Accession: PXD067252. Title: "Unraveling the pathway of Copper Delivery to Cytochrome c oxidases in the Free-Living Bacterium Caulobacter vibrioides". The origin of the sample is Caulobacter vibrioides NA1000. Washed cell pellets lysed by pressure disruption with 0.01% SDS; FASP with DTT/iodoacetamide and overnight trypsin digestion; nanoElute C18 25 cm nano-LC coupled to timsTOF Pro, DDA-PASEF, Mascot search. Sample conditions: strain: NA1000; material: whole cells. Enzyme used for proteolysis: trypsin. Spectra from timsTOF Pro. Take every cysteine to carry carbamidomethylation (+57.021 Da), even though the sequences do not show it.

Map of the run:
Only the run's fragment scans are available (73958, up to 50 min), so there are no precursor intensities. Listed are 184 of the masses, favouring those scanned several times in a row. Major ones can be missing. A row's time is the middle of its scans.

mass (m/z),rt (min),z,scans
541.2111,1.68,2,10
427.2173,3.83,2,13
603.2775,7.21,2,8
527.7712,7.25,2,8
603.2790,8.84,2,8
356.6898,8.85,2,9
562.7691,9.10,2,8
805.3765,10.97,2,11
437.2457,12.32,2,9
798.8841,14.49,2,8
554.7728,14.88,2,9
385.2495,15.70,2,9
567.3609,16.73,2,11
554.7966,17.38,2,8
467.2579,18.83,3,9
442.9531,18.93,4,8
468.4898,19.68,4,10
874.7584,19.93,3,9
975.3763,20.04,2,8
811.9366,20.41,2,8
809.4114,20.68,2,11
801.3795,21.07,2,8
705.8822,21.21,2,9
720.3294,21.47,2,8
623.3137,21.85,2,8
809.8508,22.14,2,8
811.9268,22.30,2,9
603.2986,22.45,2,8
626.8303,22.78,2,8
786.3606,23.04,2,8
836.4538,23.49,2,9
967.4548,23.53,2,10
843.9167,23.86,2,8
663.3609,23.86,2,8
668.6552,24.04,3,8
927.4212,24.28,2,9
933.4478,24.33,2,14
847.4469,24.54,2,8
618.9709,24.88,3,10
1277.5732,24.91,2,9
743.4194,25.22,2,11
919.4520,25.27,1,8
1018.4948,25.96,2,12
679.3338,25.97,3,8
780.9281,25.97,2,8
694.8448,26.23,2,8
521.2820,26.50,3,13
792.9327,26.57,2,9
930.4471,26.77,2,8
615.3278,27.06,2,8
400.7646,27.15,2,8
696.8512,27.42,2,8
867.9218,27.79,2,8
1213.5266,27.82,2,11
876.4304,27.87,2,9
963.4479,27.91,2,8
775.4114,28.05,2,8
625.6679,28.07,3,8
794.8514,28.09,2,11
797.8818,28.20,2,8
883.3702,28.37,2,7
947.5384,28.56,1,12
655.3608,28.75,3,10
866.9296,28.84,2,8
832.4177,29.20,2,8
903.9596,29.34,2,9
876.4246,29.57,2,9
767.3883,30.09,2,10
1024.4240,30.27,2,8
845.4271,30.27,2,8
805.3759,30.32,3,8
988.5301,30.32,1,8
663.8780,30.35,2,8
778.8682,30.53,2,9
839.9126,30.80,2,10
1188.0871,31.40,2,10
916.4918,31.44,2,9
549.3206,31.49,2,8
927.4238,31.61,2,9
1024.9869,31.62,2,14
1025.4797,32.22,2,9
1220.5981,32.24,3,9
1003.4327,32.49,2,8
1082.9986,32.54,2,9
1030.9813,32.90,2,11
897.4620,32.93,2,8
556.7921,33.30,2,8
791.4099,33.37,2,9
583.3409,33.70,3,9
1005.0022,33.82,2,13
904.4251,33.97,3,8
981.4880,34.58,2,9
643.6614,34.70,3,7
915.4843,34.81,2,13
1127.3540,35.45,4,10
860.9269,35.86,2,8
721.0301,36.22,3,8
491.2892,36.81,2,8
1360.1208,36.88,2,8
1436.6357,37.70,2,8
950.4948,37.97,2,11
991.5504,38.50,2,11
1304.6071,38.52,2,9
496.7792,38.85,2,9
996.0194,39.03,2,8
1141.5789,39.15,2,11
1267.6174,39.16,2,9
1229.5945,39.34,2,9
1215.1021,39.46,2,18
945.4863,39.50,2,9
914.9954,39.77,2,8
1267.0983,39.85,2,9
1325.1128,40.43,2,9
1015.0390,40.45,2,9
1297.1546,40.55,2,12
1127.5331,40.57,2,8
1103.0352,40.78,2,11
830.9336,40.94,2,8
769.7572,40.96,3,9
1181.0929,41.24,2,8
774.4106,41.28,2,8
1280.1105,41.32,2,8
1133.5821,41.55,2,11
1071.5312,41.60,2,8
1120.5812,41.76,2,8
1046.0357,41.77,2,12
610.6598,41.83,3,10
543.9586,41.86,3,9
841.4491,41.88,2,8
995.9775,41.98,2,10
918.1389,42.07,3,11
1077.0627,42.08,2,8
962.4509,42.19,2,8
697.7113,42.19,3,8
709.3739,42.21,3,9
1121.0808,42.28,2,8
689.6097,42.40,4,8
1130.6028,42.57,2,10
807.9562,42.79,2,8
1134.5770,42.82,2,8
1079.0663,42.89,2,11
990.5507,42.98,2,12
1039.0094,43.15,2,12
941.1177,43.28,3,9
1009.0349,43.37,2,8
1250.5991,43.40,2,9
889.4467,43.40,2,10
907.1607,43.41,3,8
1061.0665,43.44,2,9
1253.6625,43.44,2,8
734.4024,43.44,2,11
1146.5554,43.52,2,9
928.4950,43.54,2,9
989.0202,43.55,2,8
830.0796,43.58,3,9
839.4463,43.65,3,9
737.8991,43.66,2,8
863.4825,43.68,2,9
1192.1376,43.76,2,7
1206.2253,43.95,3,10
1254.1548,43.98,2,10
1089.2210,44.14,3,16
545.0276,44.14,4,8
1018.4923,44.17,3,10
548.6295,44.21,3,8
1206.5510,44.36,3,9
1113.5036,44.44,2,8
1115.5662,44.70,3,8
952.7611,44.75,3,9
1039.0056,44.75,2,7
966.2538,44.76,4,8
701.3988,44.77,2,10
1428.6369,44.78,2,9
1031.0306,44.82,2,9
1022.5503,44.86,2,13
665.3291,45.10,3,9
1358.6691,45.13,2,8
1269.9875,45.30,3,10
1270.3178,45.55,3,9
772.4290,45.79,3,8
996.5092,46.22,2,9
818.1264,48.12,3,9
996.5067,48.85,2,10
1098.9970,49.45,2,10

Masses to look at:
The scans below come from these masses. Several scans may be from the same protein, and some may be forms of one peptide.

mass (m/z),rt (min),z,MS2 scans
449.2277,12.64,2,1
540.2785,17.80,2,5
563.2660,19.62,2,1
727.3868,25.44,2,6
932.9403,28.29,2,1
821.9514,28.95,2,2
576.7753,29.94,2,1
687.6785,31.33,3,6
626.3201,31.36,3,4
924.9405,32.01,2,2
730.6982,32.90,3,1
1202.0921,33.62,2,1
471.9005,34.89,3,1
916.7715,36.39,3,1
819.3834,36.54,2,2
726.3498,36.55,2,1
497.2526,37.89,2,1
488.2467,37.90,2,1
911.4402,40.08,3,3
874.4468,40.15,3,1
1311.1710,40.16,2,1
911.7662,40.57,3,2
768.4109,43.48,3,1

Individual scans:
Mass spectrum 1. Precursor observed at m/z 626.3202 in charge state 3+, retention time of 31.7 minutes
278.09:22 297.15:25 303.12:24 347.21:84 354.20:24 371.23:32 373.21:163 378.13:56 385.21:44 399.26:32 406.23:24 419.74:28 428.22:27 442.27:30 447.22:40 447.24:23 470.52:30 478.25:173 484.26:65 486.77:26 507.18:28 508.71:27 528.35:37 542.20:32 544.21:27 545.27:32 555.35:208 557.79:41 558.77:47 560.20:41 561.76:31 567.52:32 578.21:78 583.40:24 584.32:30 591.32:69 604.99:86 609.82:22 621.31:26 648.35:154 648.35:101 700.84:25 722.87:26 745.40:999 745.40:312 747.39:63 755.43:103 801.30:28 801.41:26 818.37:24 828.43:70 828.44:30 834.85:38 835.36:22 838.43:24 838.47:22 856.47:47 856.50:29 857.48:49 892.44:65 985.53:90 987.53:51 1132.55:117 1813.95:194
Candidate: KEIAIAETEM[+15.9949]PGLMATR
Assignment confidence: secure, 99%
Peak assignments: 347.21 [y3]; 354.20 [b3-NH3]; 371.23 [b3]; 373.21 [y7++]; 378.13 [int TEM[+15.9949]]; 419.74 [b8-H2O++]; 442.27 [b4]; 478.25 [y4]; 484.26 [b9-H2O++]; 507.18 [int ETEM[+15.9949]]; 555.35 [b5]; 557.79 [b10-H2O++]; 591.32 [y5]; 604.99 [parent-CH4SO+++]; 648.35 [y6]; 745.40 [y7]; 755.43 [b7]; 801.41 [b15++]; 828.44 [y8-CH4SO]; 838.47 [b8-H2O]; 856.47 [b8]; 857.48 [b8 13C]; 892.44 [y8]; 985.53 [b9]; 1132.55 [b10]

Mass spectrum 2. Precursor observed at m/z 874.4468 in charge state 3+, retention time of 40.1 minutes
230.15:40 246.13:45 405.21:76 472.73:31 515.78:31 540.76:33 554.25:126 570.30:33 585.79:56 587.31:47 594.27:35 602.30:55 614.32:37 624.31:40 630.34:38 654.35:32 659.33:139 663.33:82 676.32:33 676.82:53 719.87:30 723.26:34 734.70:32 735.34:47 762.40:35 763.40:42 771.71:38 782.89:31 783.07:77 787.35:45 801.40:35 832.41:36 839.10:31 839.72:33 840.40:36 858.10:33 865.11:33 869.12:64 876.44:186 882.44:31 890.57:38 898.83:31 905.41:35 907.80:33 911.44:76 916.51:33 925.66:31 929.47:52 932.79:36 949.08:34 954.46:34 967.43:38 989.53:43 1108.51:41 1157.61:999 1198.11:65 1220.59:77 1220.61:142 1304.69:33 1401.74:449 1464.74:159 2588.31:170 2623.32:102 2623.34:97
Candidate: LYQMAQKDELPFPAINVNDSVTK
Assignment confidence: probable, 90%
Peak assignments: 230.15 [y2-H2O]; 405.21 [b3]; 554.25 [b9++]; 570.30 [y11-H2O++]; 602.30 [b10-NH3++]; 659.33 [b11++]; 663.33 [y6]; 735.34 [b6]; 762.40 [y7]; 876.44 [y8]; 989.53 [y9]; 1157.61 [y11]; 1220.59 [b10]; 1304.69 [y12]; 1401.74 [y13]; 1464.74 [b12]

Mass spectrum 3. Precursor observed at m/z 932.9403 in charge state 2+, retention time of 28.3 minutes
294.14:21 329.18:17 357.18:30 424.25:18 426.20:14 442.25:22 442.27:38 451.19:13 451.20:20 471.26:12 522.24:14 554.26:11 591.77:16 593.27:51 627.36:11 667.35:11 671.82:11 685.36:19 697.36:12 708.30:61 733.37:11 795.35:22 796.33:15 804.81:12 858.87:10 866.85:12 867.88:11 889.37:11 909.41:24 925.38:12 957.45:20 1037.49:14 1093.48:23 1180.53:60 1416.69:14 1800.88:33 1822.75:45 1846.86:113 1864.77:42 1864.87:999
Candidate: LGEGLSQSGQLSDAAM[+15.9949]ER
Assignment confidence: probable, 90%
Peak assignments: 357.18 [b4]; 451.20 [y3]; 522.24 [y4]; 593.27 [y5]; 667.35 [b7-H2O]; 685.36 [b7]; 708.30 [y6]; 867.88 [y17-NH3++]; 1093.48 [y10]; 1180.53 [y11]; 1864.87 [parent]

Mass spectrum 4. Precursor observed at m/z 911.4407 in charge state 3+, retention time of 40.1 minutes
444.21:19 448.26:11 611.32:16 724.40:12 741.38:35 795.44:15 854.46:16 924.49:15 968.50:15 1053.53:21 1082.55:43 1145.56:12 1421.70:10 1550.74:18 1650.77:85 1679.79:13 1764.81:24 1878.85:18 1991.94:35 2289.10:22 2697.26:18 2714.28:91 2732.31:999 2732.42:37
Candidate: AEKDPSILNNPQNEEEEALYAVMK
Assignment confidence: secure, 99%
Peak assignments: 444.21 [b4]; 448.26 [y4]; 611.32 [y5]; 724.40 [y6]; 741.38 [b7]; 795.44 [y7]; 854.46 [b8]; 924.49 [y8]; 968.50 [b9]; 1053.53 [y9]; 1082.55 [b10]; 1421.70 [b13]; 1550.74 [b14]; 1650.77 [y14]; 1679.79 [b15]; 1764.81 [y15]; 1878.85 [y16]; 1991.94 [y17]; 2289.10 [y20]; 2732.31 [parent]

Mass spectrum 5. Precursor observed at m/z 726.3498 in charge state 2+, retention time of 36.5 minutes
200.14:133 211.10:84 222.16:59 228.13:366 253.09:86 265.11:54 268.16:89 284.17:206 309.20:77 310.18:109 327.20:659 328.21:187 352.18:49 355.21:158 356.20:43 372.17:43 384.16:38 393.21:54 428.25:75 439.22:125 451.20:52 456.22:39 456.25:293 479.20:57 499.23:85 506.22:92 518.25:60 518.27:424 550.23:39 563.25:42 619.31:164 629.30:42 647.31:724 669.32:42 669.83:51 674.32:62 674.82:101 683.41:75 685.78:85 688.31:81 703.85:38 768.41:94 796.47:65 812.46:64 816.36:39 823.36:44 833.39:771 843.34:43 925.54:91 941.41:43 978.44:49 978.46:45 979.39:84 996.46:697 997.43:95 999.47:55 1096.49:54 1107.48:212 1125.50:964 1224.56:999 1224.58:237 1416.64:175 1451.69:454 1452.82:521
Candidate: NLVEYWEYAHK
Assignment confidence: secure, 99%
Peak assignments: 200.14 [a2]; 211.10 [b2-NH3]; 228.13 [b2]; 284.17 [y2]; 309.20 [b3-H2O]; 310.18 [b3-NH3]; 327.20 [b3]; 355.21 [y3]; 428.25 [a4]; 439.22 [b4-NH3]; 456.25 [b4]; 518.27 [y4]; 550.23 [int WEYA]; 563.25 [y8++]; 619.31 [b5]; 629.30 [y5-H2O]; 647.31 [y5]; 816.36 [y6-NH3]; 833.39 [y6]; 978.44 [y7-H2O]; 996.46 [y7]; 1107.48 [y8-H2O]; 1125.50 [y8]; 1224.56 [y9]; 1451.69 [parent]

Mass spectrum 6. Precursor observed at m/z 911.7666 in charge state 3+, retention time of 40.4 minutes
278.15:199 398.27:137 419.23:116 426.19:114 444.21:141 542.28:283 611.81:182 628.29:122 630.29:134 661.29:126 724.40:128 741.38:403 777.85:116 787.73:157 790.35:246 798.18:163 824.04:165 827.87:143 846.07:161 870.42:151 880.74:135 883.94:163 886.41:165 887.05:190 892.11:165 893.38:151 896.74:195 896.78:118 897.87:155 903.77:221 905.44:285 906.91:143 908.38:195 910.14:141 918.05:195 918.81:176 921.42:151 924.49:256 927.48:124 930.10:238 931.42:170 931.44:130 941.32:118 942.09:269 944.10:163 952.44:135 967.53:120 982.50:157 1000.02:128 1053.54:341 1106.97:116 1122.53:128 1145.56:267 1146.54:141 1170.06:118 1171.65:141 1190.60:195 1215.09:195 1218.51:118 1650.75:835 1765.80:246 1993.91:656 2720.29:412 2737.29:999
Candidate: AEKDPSILNN[+0.9840]PQNEEEEALYAVMK
Assignment confidence: uncertain, 45%
Not ruled out: AEKDPSILNNPQN[+0.9840]EEEEALYAVMK, outside chance, 20%; AEKDPSILN[+0.9840]NPQNEEEEALYAVMK, outside chance, 15%; AEKDPSILNNPQ[+0.9840]NEEEEALYAVMK, outside chance, 5%
Peak assignments for the leading candidate: 278.15 [y2]; 419.23 [b8-NH3++]; 426.19 [b4-H2O]; 444.21 [b4]; 542.28 [b10++]; 628.29 [b6]; 724.40 [y6]; 741.38 [b7]; 924.49 [y8]; 931.42 [y16-H2O++]; 1053.54 [y9]; 1145.56 [y20++]; 1170.06 [b21-H2O++]; 1650.75 [y14]; 1765.80 [y15]

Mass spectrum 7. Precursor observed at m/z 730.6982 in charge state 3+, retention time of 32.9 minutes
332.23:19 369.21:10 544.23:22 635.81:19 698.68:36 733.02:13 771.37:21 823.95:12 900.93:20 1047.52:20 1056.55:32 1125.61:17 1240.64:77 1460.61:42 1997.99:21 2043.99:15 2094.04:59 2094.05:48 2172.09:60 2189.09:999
Candidate: WDEIKPQVHHVEFPDGKK at M+1
Assignment confidence: outside chance, 30%
Not ruled out: WDEIKPQ[+0.9840]VHHVEFPDGKK, outside chance, 20%
Peak assignments for the leading candidate: 332.23 [y3]; 544.23 [b4]; 635.81 [b10++]; 1056.55 [y9]

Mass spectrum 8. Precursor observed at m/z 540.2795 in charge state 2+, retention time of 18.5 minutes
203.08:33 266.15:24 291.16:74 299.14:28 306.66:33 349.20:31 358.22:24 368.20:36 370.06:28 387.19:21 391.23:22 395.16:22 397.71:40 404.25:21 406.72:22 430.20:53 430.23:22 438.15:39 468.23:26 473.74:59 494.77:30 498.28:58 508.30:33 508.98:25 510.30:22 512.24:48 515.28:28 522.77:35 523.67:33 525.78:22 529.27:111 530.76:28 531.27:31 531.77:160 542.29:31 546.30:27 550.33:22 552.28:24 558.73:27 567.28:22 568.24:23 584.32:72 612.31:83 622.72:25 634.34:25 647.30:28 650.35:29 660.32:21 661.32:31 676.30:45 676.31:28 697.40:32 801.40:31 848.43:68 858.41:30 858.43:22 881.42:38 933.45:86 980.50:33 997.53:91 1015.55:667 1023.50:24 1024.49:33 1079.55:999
Candidate: RGTDVM[+15.9949]LSGK
Assignment confidence: secure, 99%
Peak assignments: 291.16 [y3]; 404.25 [y4]; 430.20 [b4]; 512.24 [b5-NH3]; 529.27 [b5]; 531.27 [parent-H2O++]; 531.77 [parent-NH3++]; 650.35 [y6]; 676.31 [b6]; 848.43 [y8-H2O]; 858.41 [b8-H2O]; 933.45 [b9]; 1079.55 [parent]

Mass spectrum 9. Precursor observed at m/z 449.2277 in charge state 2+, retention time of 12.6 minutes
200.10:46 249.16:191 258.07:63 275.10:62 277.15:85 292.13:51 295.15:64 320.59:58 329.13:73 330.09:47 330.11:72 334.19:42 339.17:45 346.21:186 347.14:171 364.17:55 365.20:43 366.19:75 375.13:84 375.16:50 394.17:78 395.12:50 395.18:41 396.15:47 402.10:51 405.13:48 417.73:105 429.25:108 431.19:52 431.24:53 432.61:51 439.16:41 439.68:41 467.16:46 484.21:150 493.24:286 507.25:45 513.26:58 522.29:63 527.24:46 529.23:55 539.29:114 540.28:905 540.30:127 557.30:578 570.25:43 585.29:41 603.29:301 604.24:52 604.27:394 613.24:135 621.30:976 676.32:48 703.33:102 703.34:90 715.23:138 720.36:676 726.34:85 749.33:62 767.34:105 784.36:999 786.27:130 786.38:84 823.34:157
Candidate: LYQM[+15.9949]AQK
Assignment confidence: secure, 99%
Peak assignments: 249.16 [a2]; 277.15 [b2]; 346.21 [y3]; 347.14 [int QM[+15.9949]A]; 429.25 [y4-CH4SO]; 439.16 [int YQM[+15.9949]]; 493.24 [y4]; 557.30 [y5-CH4SO]; 604.27 [y5-NH3]; 621.30 [y5]; 720.36 [y6-CH4SO]; 767.34 [y6-NH3]; 784.36 [y6]

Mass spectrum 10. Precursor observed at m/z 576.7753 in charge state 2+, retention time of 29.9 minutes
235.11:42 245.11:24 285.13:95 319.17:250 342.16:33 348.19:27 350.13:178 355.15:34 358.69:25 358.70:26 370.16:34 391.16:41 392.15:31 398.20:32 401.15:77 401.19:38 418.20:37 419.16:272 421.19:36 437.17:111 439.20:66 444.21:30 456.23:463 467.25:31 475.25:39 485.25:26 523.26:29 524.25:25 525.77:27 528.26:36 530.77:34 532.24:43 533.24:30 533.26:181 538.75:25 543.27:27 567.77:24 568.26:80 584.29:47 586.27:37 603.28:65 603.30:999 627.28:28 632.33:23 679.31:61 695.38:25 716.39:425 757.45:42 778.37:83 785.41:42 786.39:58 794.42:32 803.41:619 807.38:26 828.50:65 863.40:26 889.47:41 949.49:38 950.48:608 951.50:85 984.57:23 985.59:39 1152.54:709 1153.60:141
Candidate: SDFSIFHGSR
Assignment confidence: secure, 99%
Peak assignments: 235.11 [int FS]; 285.13 [int FH]; 319.17 [y3]; 342.16 [int FHG]; 348.19 [int FSI]; 350.13 [b3]; 419.16 [b4-H2O]; 437.17 [b4]; 439.20 [y4-NH3]; 456.23 [y4]; 485.25 [int SIFH]; 524.25 [y9-H2O++]; 532.24 [b5-H2O]; 533.26 [y9++]; 567.77 [parent-H2O++]; 568.26 [parent-NH3++]; 586.27 [y5-NH3]; 603.30 [y5]; 679.31 [b6-H2O]; 716.39 [y6]; 785.41 [y7-H2O]; 786.39 [y7-NH3]; 803.41 [y7]; 950.48 [y8]; 1152.54 [parent]

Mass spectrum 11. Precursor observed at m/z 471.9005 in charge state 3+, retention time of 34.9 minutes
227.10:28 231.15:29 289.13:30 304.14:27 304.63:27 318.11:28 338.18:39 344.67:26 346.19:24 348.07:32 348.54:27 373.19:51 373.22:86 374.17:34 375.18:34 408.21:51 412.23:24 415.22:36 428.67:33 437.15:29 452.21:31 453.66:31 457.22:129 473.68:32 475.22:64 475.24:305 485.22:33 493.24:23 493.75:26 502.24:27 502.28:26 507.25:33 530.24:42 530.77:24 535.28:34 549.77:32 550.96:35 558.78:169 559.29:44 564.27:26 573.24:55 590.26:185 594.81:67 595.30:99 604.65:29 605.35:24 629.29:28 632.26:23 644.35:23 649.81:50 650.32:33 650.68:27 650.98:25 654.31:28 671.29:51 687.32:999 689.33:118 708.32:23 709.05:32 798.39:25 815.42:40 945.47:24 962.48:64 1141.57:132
Candidate: PEAGPFKPDHYR
Assignment confidence: secure, 99%
Peak assignments: 227.10 [b2]; 338.18 [y2]; 373.19 [int AGPF]; 373.22 [int PFK]; 408.21 [y6++]; 452.21 [b5]; 475.24 [y3]; 530.24 [b10-NH3++]; 549.77 [y9-H2O++]; 558.78 [y9++]; 573.24 [y4-NH3]; 590.26 [y4]; 649.81 [y11-H2O++]; 650.32 [y11-NH3++]; 687.32 [y5]; 798.39 [y6-NH3]; 815.42 [y6]; 945.47 [y7-NH3]; 962.48 [y7]

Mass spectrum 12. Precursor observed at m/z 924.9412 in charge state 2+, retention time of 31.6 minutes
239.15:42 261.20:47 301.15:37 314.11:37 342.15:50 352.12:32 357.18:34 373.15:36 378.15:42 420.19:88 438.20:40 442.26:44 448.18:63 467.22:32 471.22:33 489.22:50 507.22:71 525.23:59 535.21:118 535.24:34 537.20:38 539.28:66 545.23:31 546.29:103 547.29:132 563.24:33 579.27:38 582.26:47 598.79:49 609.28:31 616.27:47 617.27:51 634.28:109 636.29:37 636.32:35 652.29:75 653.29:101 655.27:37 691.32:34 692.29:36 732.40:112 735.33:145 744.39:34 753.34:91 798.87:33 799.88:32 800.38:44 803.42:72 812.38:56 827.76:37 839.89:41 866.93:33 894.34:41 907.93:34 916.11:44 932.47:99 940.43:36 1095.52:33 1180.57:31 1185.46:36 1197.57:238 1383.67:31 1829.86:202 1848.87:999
Candidate: YSGSASVTYEASVGDNLK at M+1
Assignment confidence: probable, 85%
Peak assignments: 448.18 [b5-H2O]; 535.21 [b6-H2O]; 546.29 [y5]; 598.79 [y11++]; 634.28 [b7-H2O]; 652.29 [b7]; 653.29 [b7 13C]; 732.40 [y7]; 735.33 [b8-H2O]; 753.34 [b8]; 803.42 [y8]; 932.47 [y9]; 1095.52 [y10]

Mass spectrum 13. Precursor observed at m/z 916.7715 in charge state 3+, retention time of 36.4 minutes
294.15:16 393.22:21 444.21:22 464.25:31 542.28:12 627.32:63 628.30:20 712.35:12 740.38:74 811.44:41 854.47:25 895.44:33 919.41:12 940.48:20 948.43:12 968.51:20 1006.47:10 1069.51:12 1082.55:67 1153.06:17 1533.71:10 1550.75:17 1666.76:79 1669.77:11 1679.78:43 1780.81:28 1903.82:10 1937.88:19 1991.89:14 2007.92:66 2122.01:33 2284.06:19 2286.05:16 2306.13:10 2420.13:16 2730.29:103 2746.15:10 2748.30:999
Against scan 4, the neutral mass is about 15.99 Da heavier. Recurring here: that scan's b4, b8, b9, b10, b14 and b15. Shifted by that mass: scan 4's y4 to 464.25, y5 to 627.32, y7 to 811.44, y8 to 940.48, y9 to 1069.51.
Candidate: AEKDPSILNNPQNEEEEALYAVM[+15.9949]K
Assignment confidence: secure, 99%
Peak assignments: 294.15 [y2]; 393.22 [y3]; 444.21 [b4]; 464.25 [y4]; 627.32 [y5]; 628.30 [b6]; 811.44 [y7]; 854.47 [b8]; 895.44 [parent-CH4SO+++]; 940.48 [y8]; 968.51 [b9]; 1069.51 [y9]; 1082.55 [b10]; 1153.06 [y20++]; 1533.71 [b14-NH3]; 1550.75 [b14]; 1666.76 [y14]; 1679.78 [b15]; 1780.81 [y15]; 1937.88 [b17]; 1991.89 [b18-NH3]; 2007.92 [y17]; 2122.01 [b19]; 2420.13 [y21]; 2748.30 [parent]

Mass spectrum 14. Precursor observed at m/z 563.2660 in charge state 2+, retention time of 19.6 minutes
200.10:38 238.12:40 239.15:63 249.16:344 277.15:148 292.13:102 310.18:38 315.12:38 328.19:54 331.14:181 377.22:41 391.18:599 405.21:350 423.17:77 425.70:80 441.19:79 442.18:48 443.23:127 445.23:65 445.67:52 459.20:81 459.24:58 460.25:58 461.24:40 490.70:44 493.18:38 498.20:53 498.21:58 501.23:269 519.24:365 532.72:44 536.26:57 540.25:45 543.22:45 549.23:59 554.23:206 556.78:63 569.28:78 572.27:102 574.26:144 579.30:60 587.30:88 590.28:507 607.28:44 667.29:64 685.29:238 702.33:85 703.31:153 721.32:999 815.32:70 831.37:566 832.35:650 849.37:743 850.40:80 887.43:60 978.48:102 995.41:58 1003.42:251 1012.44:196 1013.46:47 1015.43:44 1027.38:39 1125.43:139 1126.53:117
Compared with scan 9, this peptide measures about 228.08 Da heavier. The peaks in common include scan 9's b2. Moved by the same mass: scan 9's y4 to 721.32 (y6 here), y5 to 849.37 (y7 here), y6 to 1012.44 (y8 here).
Candidate: LYQMAQKDE
Assignment confidence: secure, 99%
Peak assignments: 249.16 [a2]; 277.15 [b2]; 292.13 [int YQ]; 328.19 [int AQK]; 331.14 [int QMA]; 377.22 [a3]; 391.18 [y3]; 405.21 [b3]; 459.20 [int QMAQ]; 459.24 [int MAQK]; 498.21 [y8-NH3++]; 501.23 [y4-H2O]; 519.24 [y4]; 536.26 [b4]; 572.27 [y5-H2O]; 590.28 [y5]; 703.31 [y6-H2O]; 721.32 [y6]; 831.37 [y7-H2O]; 832.35 [y7-NH3]; 849.37 [y7]; 978.48 [b8]; 995.41 [y8-NH3]; 1012.44 [y8]

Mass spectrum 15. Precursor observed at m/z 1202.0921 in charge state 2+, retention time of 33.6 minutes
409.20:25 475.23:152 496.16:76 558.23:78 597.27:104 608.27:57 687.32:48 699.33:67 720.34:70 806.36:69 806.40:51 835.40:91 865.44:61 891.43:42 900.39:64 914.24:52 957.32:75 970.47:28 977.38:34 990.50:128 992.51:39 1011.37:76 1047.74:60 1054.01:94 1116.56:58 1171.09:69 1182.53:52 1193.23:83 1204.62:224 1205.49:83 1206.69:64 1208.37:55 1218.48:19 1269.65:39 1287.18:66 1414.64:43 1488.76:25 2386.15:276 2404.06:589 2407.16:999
Candidate: KDQADYIGVPEAGPFKPDHYR
Assignment confidence: probable, 90%
Peak assignments: 475.23 [y3]; 687.32 [y5]; 891.43 [b8]; 990.50 [b9]; 1116.56 [y9]

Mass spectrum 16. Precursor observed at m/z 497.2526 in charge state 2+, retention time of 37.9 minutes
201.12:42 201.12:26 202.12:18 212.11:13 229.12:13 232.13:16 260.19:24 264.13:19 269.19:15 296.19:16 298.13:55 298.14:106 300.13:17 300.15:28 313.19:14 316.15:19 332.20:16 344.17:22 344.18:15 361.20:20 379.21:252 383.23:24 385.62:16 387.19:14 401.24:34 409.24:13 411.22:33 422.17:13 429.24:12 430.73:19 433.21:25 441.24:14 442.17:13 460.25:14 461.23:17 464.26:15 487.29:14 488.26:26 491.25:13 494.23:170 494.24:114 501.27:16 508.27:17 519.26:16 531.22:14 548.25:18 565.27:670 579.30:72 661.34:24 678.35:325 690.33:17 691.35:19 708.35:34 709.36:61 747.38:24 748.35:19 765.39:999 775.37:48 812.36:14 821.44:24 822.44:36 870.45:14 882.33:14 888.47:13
Candidate: DISLADFGR
Assignment confidence: secure, 99%
Peak assignments: 201.12 [a2]; 229.12 [b2]; 298.14 [b3-H2O]; 316.15 [b3]; 379.21 [y3]; 387.19 [int SLAD]; 401.24 [a4]; 411.22 [b4-H2O]; 429.24 [b4]; 430.73 [y8-H2O++]; 488.26 [parent-H2O++]; 494.24 [y4]; 548.25 [y5-NH3]; 565.27 [y5]; 661.34 [y6-NH3]; 678.35 [y6]; 747.38 [y7-H2O]; 748.35 [y7-NH3]; 765.39 [y7]

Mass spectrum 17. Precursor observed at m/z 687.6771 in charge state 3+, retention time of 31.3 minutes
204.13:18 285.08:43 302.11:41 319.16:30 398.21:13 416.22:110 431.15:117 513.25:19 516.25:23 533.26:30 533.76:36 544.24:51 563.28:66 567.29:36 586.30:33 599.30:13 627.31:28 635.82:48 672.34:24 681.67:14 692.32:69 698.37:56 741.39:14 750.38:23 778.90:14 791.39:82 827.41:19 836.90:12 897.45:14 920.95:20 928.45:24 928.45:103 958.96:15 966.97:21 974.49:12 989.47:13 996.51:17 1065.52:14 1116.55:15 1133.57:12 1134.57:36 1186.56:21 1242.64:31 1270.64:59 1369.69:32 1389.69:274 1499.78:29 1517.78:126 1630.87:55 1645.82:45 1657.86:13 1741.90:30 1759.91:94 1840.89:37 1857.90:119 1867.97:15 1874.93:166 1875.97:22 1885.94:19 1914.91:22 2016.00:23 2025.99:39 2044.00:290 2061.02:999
Candidate: WDEIKPQVHHVEFPDGK
Assignment confidence: secure, 99%
Peak assignments: 204.13 [y2]; 302.11 [b2]; 319.16 [y3]; 398.21 [y4-H2O]; 416.22 [y4]; 431.15 [b3]; 516.25 [a4]; 533.26 [y9++]; 533.76 [y9++ 13C]; 544.24 [b4]; 563.28 [y5]; 567.29 [b9++]; 627.31 [b10-NH3++]; 635.82 [b10++]; 672.34 [b5]; 681.67 [parent-H2O+++]; 692.32 [y6]; 698.37 [int PQVHHV]; 791.39 [y7]; 897.45 [b7]; 920.95 [b15-NH3++]; 928.45 [y8]; 996.51 [b8]; 1065.52 [y9]; 1116.55 [b9-NH3]; 1133.57 [b9]; 1242.64 [a10]; 1270.64 [b10]; 1369.69 [b11]; 1389.69 [y12]; 1499.78 [y13-H2O]; 1517.78 [y13]; 1630.87 [y14]; 1645.82 [b13]; 1741.90 [y15-H2O]; 1759.91 [y15]; 1840.89 [b15-NH3]; 1857.90 [b15]; 1874.93 [y16]; 1914.91 [b16]; 2061.02 [parent]

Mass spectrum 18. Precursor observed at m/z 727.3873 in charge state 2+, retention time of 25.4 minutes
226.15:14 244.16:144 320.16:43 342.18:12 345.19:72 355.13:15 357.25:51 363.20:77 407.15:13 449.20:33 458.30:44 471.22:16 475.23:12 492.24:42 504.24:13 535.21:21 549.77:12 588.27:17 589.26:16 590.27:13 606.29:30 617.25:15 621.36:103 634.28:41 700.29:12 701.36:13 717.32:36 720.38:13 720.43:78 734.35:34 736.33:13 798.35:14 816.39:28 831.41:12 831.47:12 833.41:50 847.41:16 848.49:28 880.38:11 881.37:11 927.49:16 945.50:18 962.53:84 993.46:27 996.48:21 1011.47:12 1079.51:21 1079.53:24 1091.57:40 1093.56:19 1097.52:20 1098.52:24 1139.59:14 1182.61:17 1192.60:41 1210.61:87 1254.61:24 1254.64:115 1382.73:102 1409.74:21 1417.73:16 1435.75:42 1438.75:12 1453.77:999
Candidate: AKYENQVYTLPK
Assignment confidence: secure, 99%
Peak assignments: 226.15 [y2-H2O]; 244.16 [y2]; 342.18 [int NQV]; 345.19 [b3-H2O]; 357.25 [y3]; 363.20 [b3]; 407.15 [int YEN]; 458.30 [y4]; 471.22 [int ENQV]; 492.24 [b4]; 535.21 [int YENQ]; 588.27 [b5-H2O]; 589.26 [b5-NH3]; 606.29 [b5]; 621.36 [y5]; 717.32 [b6-NH3]; 720.43 [y6]; 734.35 [b6]; 816.39 [b7-NH3]; 833.41 [b7]; 848.49 [y7]; 945.50 [y8-NH3]; 962.53 [y8]; 996.48 [b8]; 1079.51 [b9-H2O]; 1091.57 [y9]; 1097.52 [b9]; 1098.52 [b9 13C]; 1182.61 [a10]; 1192.60 [b10-H2O]; 1210.61 [b10]; 1254.64 [y10]; 1382.73 [y11]; 1453.77 [parent]

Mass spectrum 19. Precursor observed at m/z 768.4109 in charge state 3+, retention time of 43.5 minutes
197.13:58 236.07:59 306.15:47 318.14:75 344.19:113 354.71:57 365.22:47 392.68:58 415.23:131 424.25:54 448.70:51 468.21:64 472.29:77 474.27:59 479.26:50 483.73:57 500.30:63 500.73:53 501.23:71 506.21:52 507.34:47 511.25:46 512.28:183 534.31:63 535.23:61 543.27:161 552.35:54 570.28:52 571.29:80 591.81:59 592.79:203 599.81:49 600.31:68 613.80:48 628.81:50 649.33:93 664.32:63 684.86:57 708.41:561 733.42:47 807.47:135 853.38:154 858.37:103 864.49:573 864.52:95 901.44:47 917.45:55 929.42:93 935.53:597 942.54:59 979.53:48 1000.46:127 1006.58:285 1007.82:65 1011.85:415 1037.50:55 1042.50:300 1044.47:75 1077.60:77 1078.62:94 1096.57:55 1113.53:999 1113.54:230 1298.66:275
Candidate: IFSTQDHAAAAIAAAGVPVFAFK
Assignment confidence: probable, 90%
Peak assignments: 197.13 [int VP]; 344.19 [int PVF]; 354.71 [y6++]; 365.22 [y3]; 415.23 [int PVFA]; 512.28 [y4]; 613.80 [b12++]; 649.33 [b13++]; 684.86 [b14++]; 708.41 [y6]; 807.47 [y7]; 864.49 [y8]; 935.53 [y9]; 1006.58 [y10]; 1042.50 [b10]; 1077.60 [y11]; 1113.53 [b11]

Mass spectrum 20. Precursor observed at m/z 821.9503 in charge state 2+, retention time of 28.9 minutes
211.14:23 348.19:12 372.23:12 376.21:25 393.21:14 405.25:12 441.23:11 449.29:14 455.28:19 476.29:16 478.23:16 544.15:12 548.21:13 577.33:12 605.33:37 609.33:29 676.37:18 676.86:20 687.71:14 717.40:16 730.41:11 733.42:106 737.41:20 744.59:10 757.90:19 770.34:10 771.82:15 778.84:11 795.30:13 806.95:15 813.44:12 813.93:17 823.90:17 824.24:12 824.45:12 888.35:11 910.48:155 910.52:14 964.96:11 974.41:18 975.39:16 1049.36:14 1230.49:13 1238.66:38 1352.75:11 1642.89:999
Candidate: KYLAEKPGFYSAIR
Assignment confidence: secure, 99%
Peak assignments: 405.25 [b3]; 476.29 [b4]; 577.33 [a5]; 605.33 [b5]; 609.33 [y5]; 676.37 [y12++]; 733.42 [b6]; 757.90 [y13++]; 813.44 [parent-NH3++]; 910.48 [y8]; 1238.66 [y11]; 1642.89 [parent]

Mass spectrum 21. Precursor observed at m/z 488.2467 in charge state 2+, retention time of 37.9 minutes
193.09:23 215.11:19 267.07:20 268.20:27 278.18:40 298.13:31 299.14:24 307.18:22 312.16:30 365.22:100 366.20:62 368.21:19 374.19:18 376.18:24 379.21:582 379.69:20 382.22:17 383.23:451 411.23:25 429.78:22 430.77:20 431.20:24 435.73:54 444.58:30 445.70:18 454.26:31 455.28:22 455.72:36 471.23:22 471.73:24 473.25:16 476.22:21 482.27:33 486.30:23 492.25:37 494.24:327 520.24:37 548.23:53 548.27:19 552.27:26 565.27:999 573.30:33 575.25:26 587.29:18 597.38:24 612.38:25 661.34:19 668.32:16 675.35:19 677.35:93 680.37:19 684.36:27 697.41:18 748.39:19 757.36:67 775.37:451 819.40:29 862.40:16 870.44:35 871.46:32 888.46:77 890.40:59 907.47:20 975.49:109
Relative to scan 16, this peptide measures about 18.01 Da lighter. Recurring here: that scan's y3, y4 and y5. Moved by the same mass: that scan's b3 to 298.13, b4 to 411.23.
Candidate: DIS[-18.0106]LADFGR
Assignment confidence: favoured, 75%
Not ruled out: D[-18.0106]ISLADFGR, outside chance, 10%
Peak assignments for the leading candidate: 215.11 [y2-NH3]; 298.13 [b3]; 374.19 [y7++]; 379.21 [y3]; 383.23 [a4]; 411.23 [b4]; 454.26 [a5]; 476.22 [y4-H2O]; 482.27 [b5]; 494.24 [y4]; 565.27 [y5]; 661.34 [y6-NH3]; 975.49 [parent]

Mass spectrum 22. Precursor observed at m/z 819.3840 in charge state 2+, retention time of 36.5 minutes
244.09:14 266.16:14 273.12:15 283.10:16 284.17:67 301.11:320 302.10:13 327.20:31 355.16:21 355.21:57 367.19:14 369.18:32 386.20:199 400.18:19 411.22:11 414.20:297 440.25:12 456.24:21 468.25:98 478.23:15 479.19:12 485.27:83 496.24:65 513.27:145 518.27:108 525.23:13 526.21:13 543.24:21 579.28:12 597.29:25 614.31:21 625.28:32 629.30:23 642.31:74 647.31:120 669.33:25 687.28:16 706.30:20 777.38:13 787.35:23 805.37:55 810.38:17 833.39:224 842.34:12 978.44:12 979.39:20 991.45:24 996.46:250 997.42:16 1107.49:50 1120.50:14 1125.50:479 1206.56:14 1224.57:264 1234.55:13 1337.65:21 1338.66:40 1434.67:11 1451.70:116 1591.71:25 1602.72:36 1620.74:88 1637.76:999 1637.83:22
Against scan 5, the neutral mass is about 186.07 Da heavier. Recurring here: that scan's y2, y3, y4, y5, y6, y7, y8 and y9. Shifted by that mass: scan 5's b2 to 414.20 (b4 here), b3 to 513.27 (b5 here), b4 to 642.31 (b6 here), b5 to 805.37 (b7 here).
Candidate: GENLVEYWEYAHK
Assignment confidence: secure, 99%
Peak assignments: 244.09 [int EN]; 266.16 [y2-H2O]; 273.12 [a3]; 283.10 [b3-H2O]; 284.17 [y2]; 301.11 [b3]; 327.20 [int NLV]; 355.21 [y3]; 386.20 [a4]; 414.20 [b4]; 456.24 [int ENLV]; 479.19 [int EYW]; 485.27 [a5]; 496.24 [b5-NH3]; 513.27 [b5]; 518.27 [y4]; 614.31 [a6]; 625.28 [b6-NH3]; 629.30 [y5-H2O]; 642.31 [b6]; 647.31 [y5]; 669.33 [y10++]; 777.38 [a7]; 805.37 [b7]; 810.38 [parent-H2O++]; 833.39 [y6]; 978.44 [y7-H2O]; 991.45 [b8]; 996.46 [y7]; 1107.49 [y8-H2O]; 1120.50 [b9]; 1125.50 [y8]; 1206.56 [y9-H2O]; 1224.57 [y9]; 1337.65 [y10]; 1434.67 [y11-NH3]; 1451.70 [y11]; 1637.76 [parent]

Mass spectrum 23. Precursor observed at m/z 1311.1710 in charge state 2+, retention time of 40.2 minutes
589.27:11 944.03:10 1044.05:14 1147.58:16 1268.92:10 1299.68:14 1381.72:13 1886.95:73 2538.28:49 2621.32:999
Candidate: LYQMAQKDELPFPAINVNDSVTK
Assignment confidence: uncertain, 60%
Peak assignments: 1886.95 [y17]; 2621.32 [parent]

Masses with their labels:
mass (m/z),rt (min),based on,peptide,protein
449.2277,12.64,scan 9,LYQM[+15.9949]AQK,ahcY
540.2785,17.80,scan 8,RGTDVM[+15.9949]LSGK,ahcY
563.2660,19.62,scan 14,LYQMAQKDE,ahcY
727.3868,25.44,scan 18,AKYENQVYTLPK,ahcY
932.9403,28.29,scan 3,LGEGLSQSGQLSDAAM[+15.9949]ER,Exopolyphosphatase GppA (A0A0H3C8J7)
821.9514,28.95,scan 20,KYLAEKPGFYSAIR,ahcY
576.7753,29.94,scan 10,SDFSIFHGSR,Glycosyltransferase (A0A0H3CCD2)
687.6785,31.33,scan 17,WDEIKPQVHHVEFPDGK,ahcY
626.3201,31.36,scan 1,KEIAIAETEM[+15.9949]PGLMATR,ahcY
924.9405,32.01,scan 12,YSGSASVTYEASVGDNLK at M+1,TonB-dependent receptor (A0A0H3CDA5)
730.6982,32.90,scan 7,WDEIKPQVHHVEFPDGKK at M+1 (only a guess),"ahcY, if the peptide is right"
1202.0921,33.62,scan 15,KDQADYIGVPEAGPFKPDHYR,ahcY
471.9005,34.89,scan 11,PEAGPFKPDHYR,ahcY
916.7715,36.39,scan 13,AEKDPSILNNPQNEEEEALYAVM[+15.9949]K,ahcY
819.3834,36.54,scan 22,GENLVEYWEYAHK,ahcY
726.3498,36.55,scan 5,NLVEYWEYAHK,ahcY
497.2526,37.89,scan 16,DISLADFGR,ahcY
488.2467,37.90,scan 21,DIS[-18.0106]LADFGR (uncertain),"ahcY, if the peptide is right"
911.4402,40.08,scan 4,AEKDPSILNNPQNEEEEALYAVMK,ahcY
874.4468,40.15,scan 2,LYQMAQKDELPFPAINVNDSVTK,ahcY
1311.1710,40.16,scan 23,LYQMAQKDELPFPAINVNDSVTK (uncertain),"ahcY, if the peptide is right"
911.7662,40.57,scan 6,AEKDPSILNN[+0.9840]PQNEEEEALYAVMK (site uncertain),ahcY
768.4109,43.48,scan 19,IFSTQDHAAAAIAAAGVPVFAFK,ahcY

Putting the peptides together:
- Scans 1, 2, 4, 5, 6, 8, 9, 11, 13, 14, 15, 16, 17, 18, 19, 20 and 22: 15 peptides of Adenosylhomocysteinase (ahcY, Q9ABH0). These scans cover residues 8-33, 78-113, 143-180, 197-219, 238-247, 349-365, 408-419 and 442-462 of its 463 residues. Scans 7, 21 and 23 may belong here too.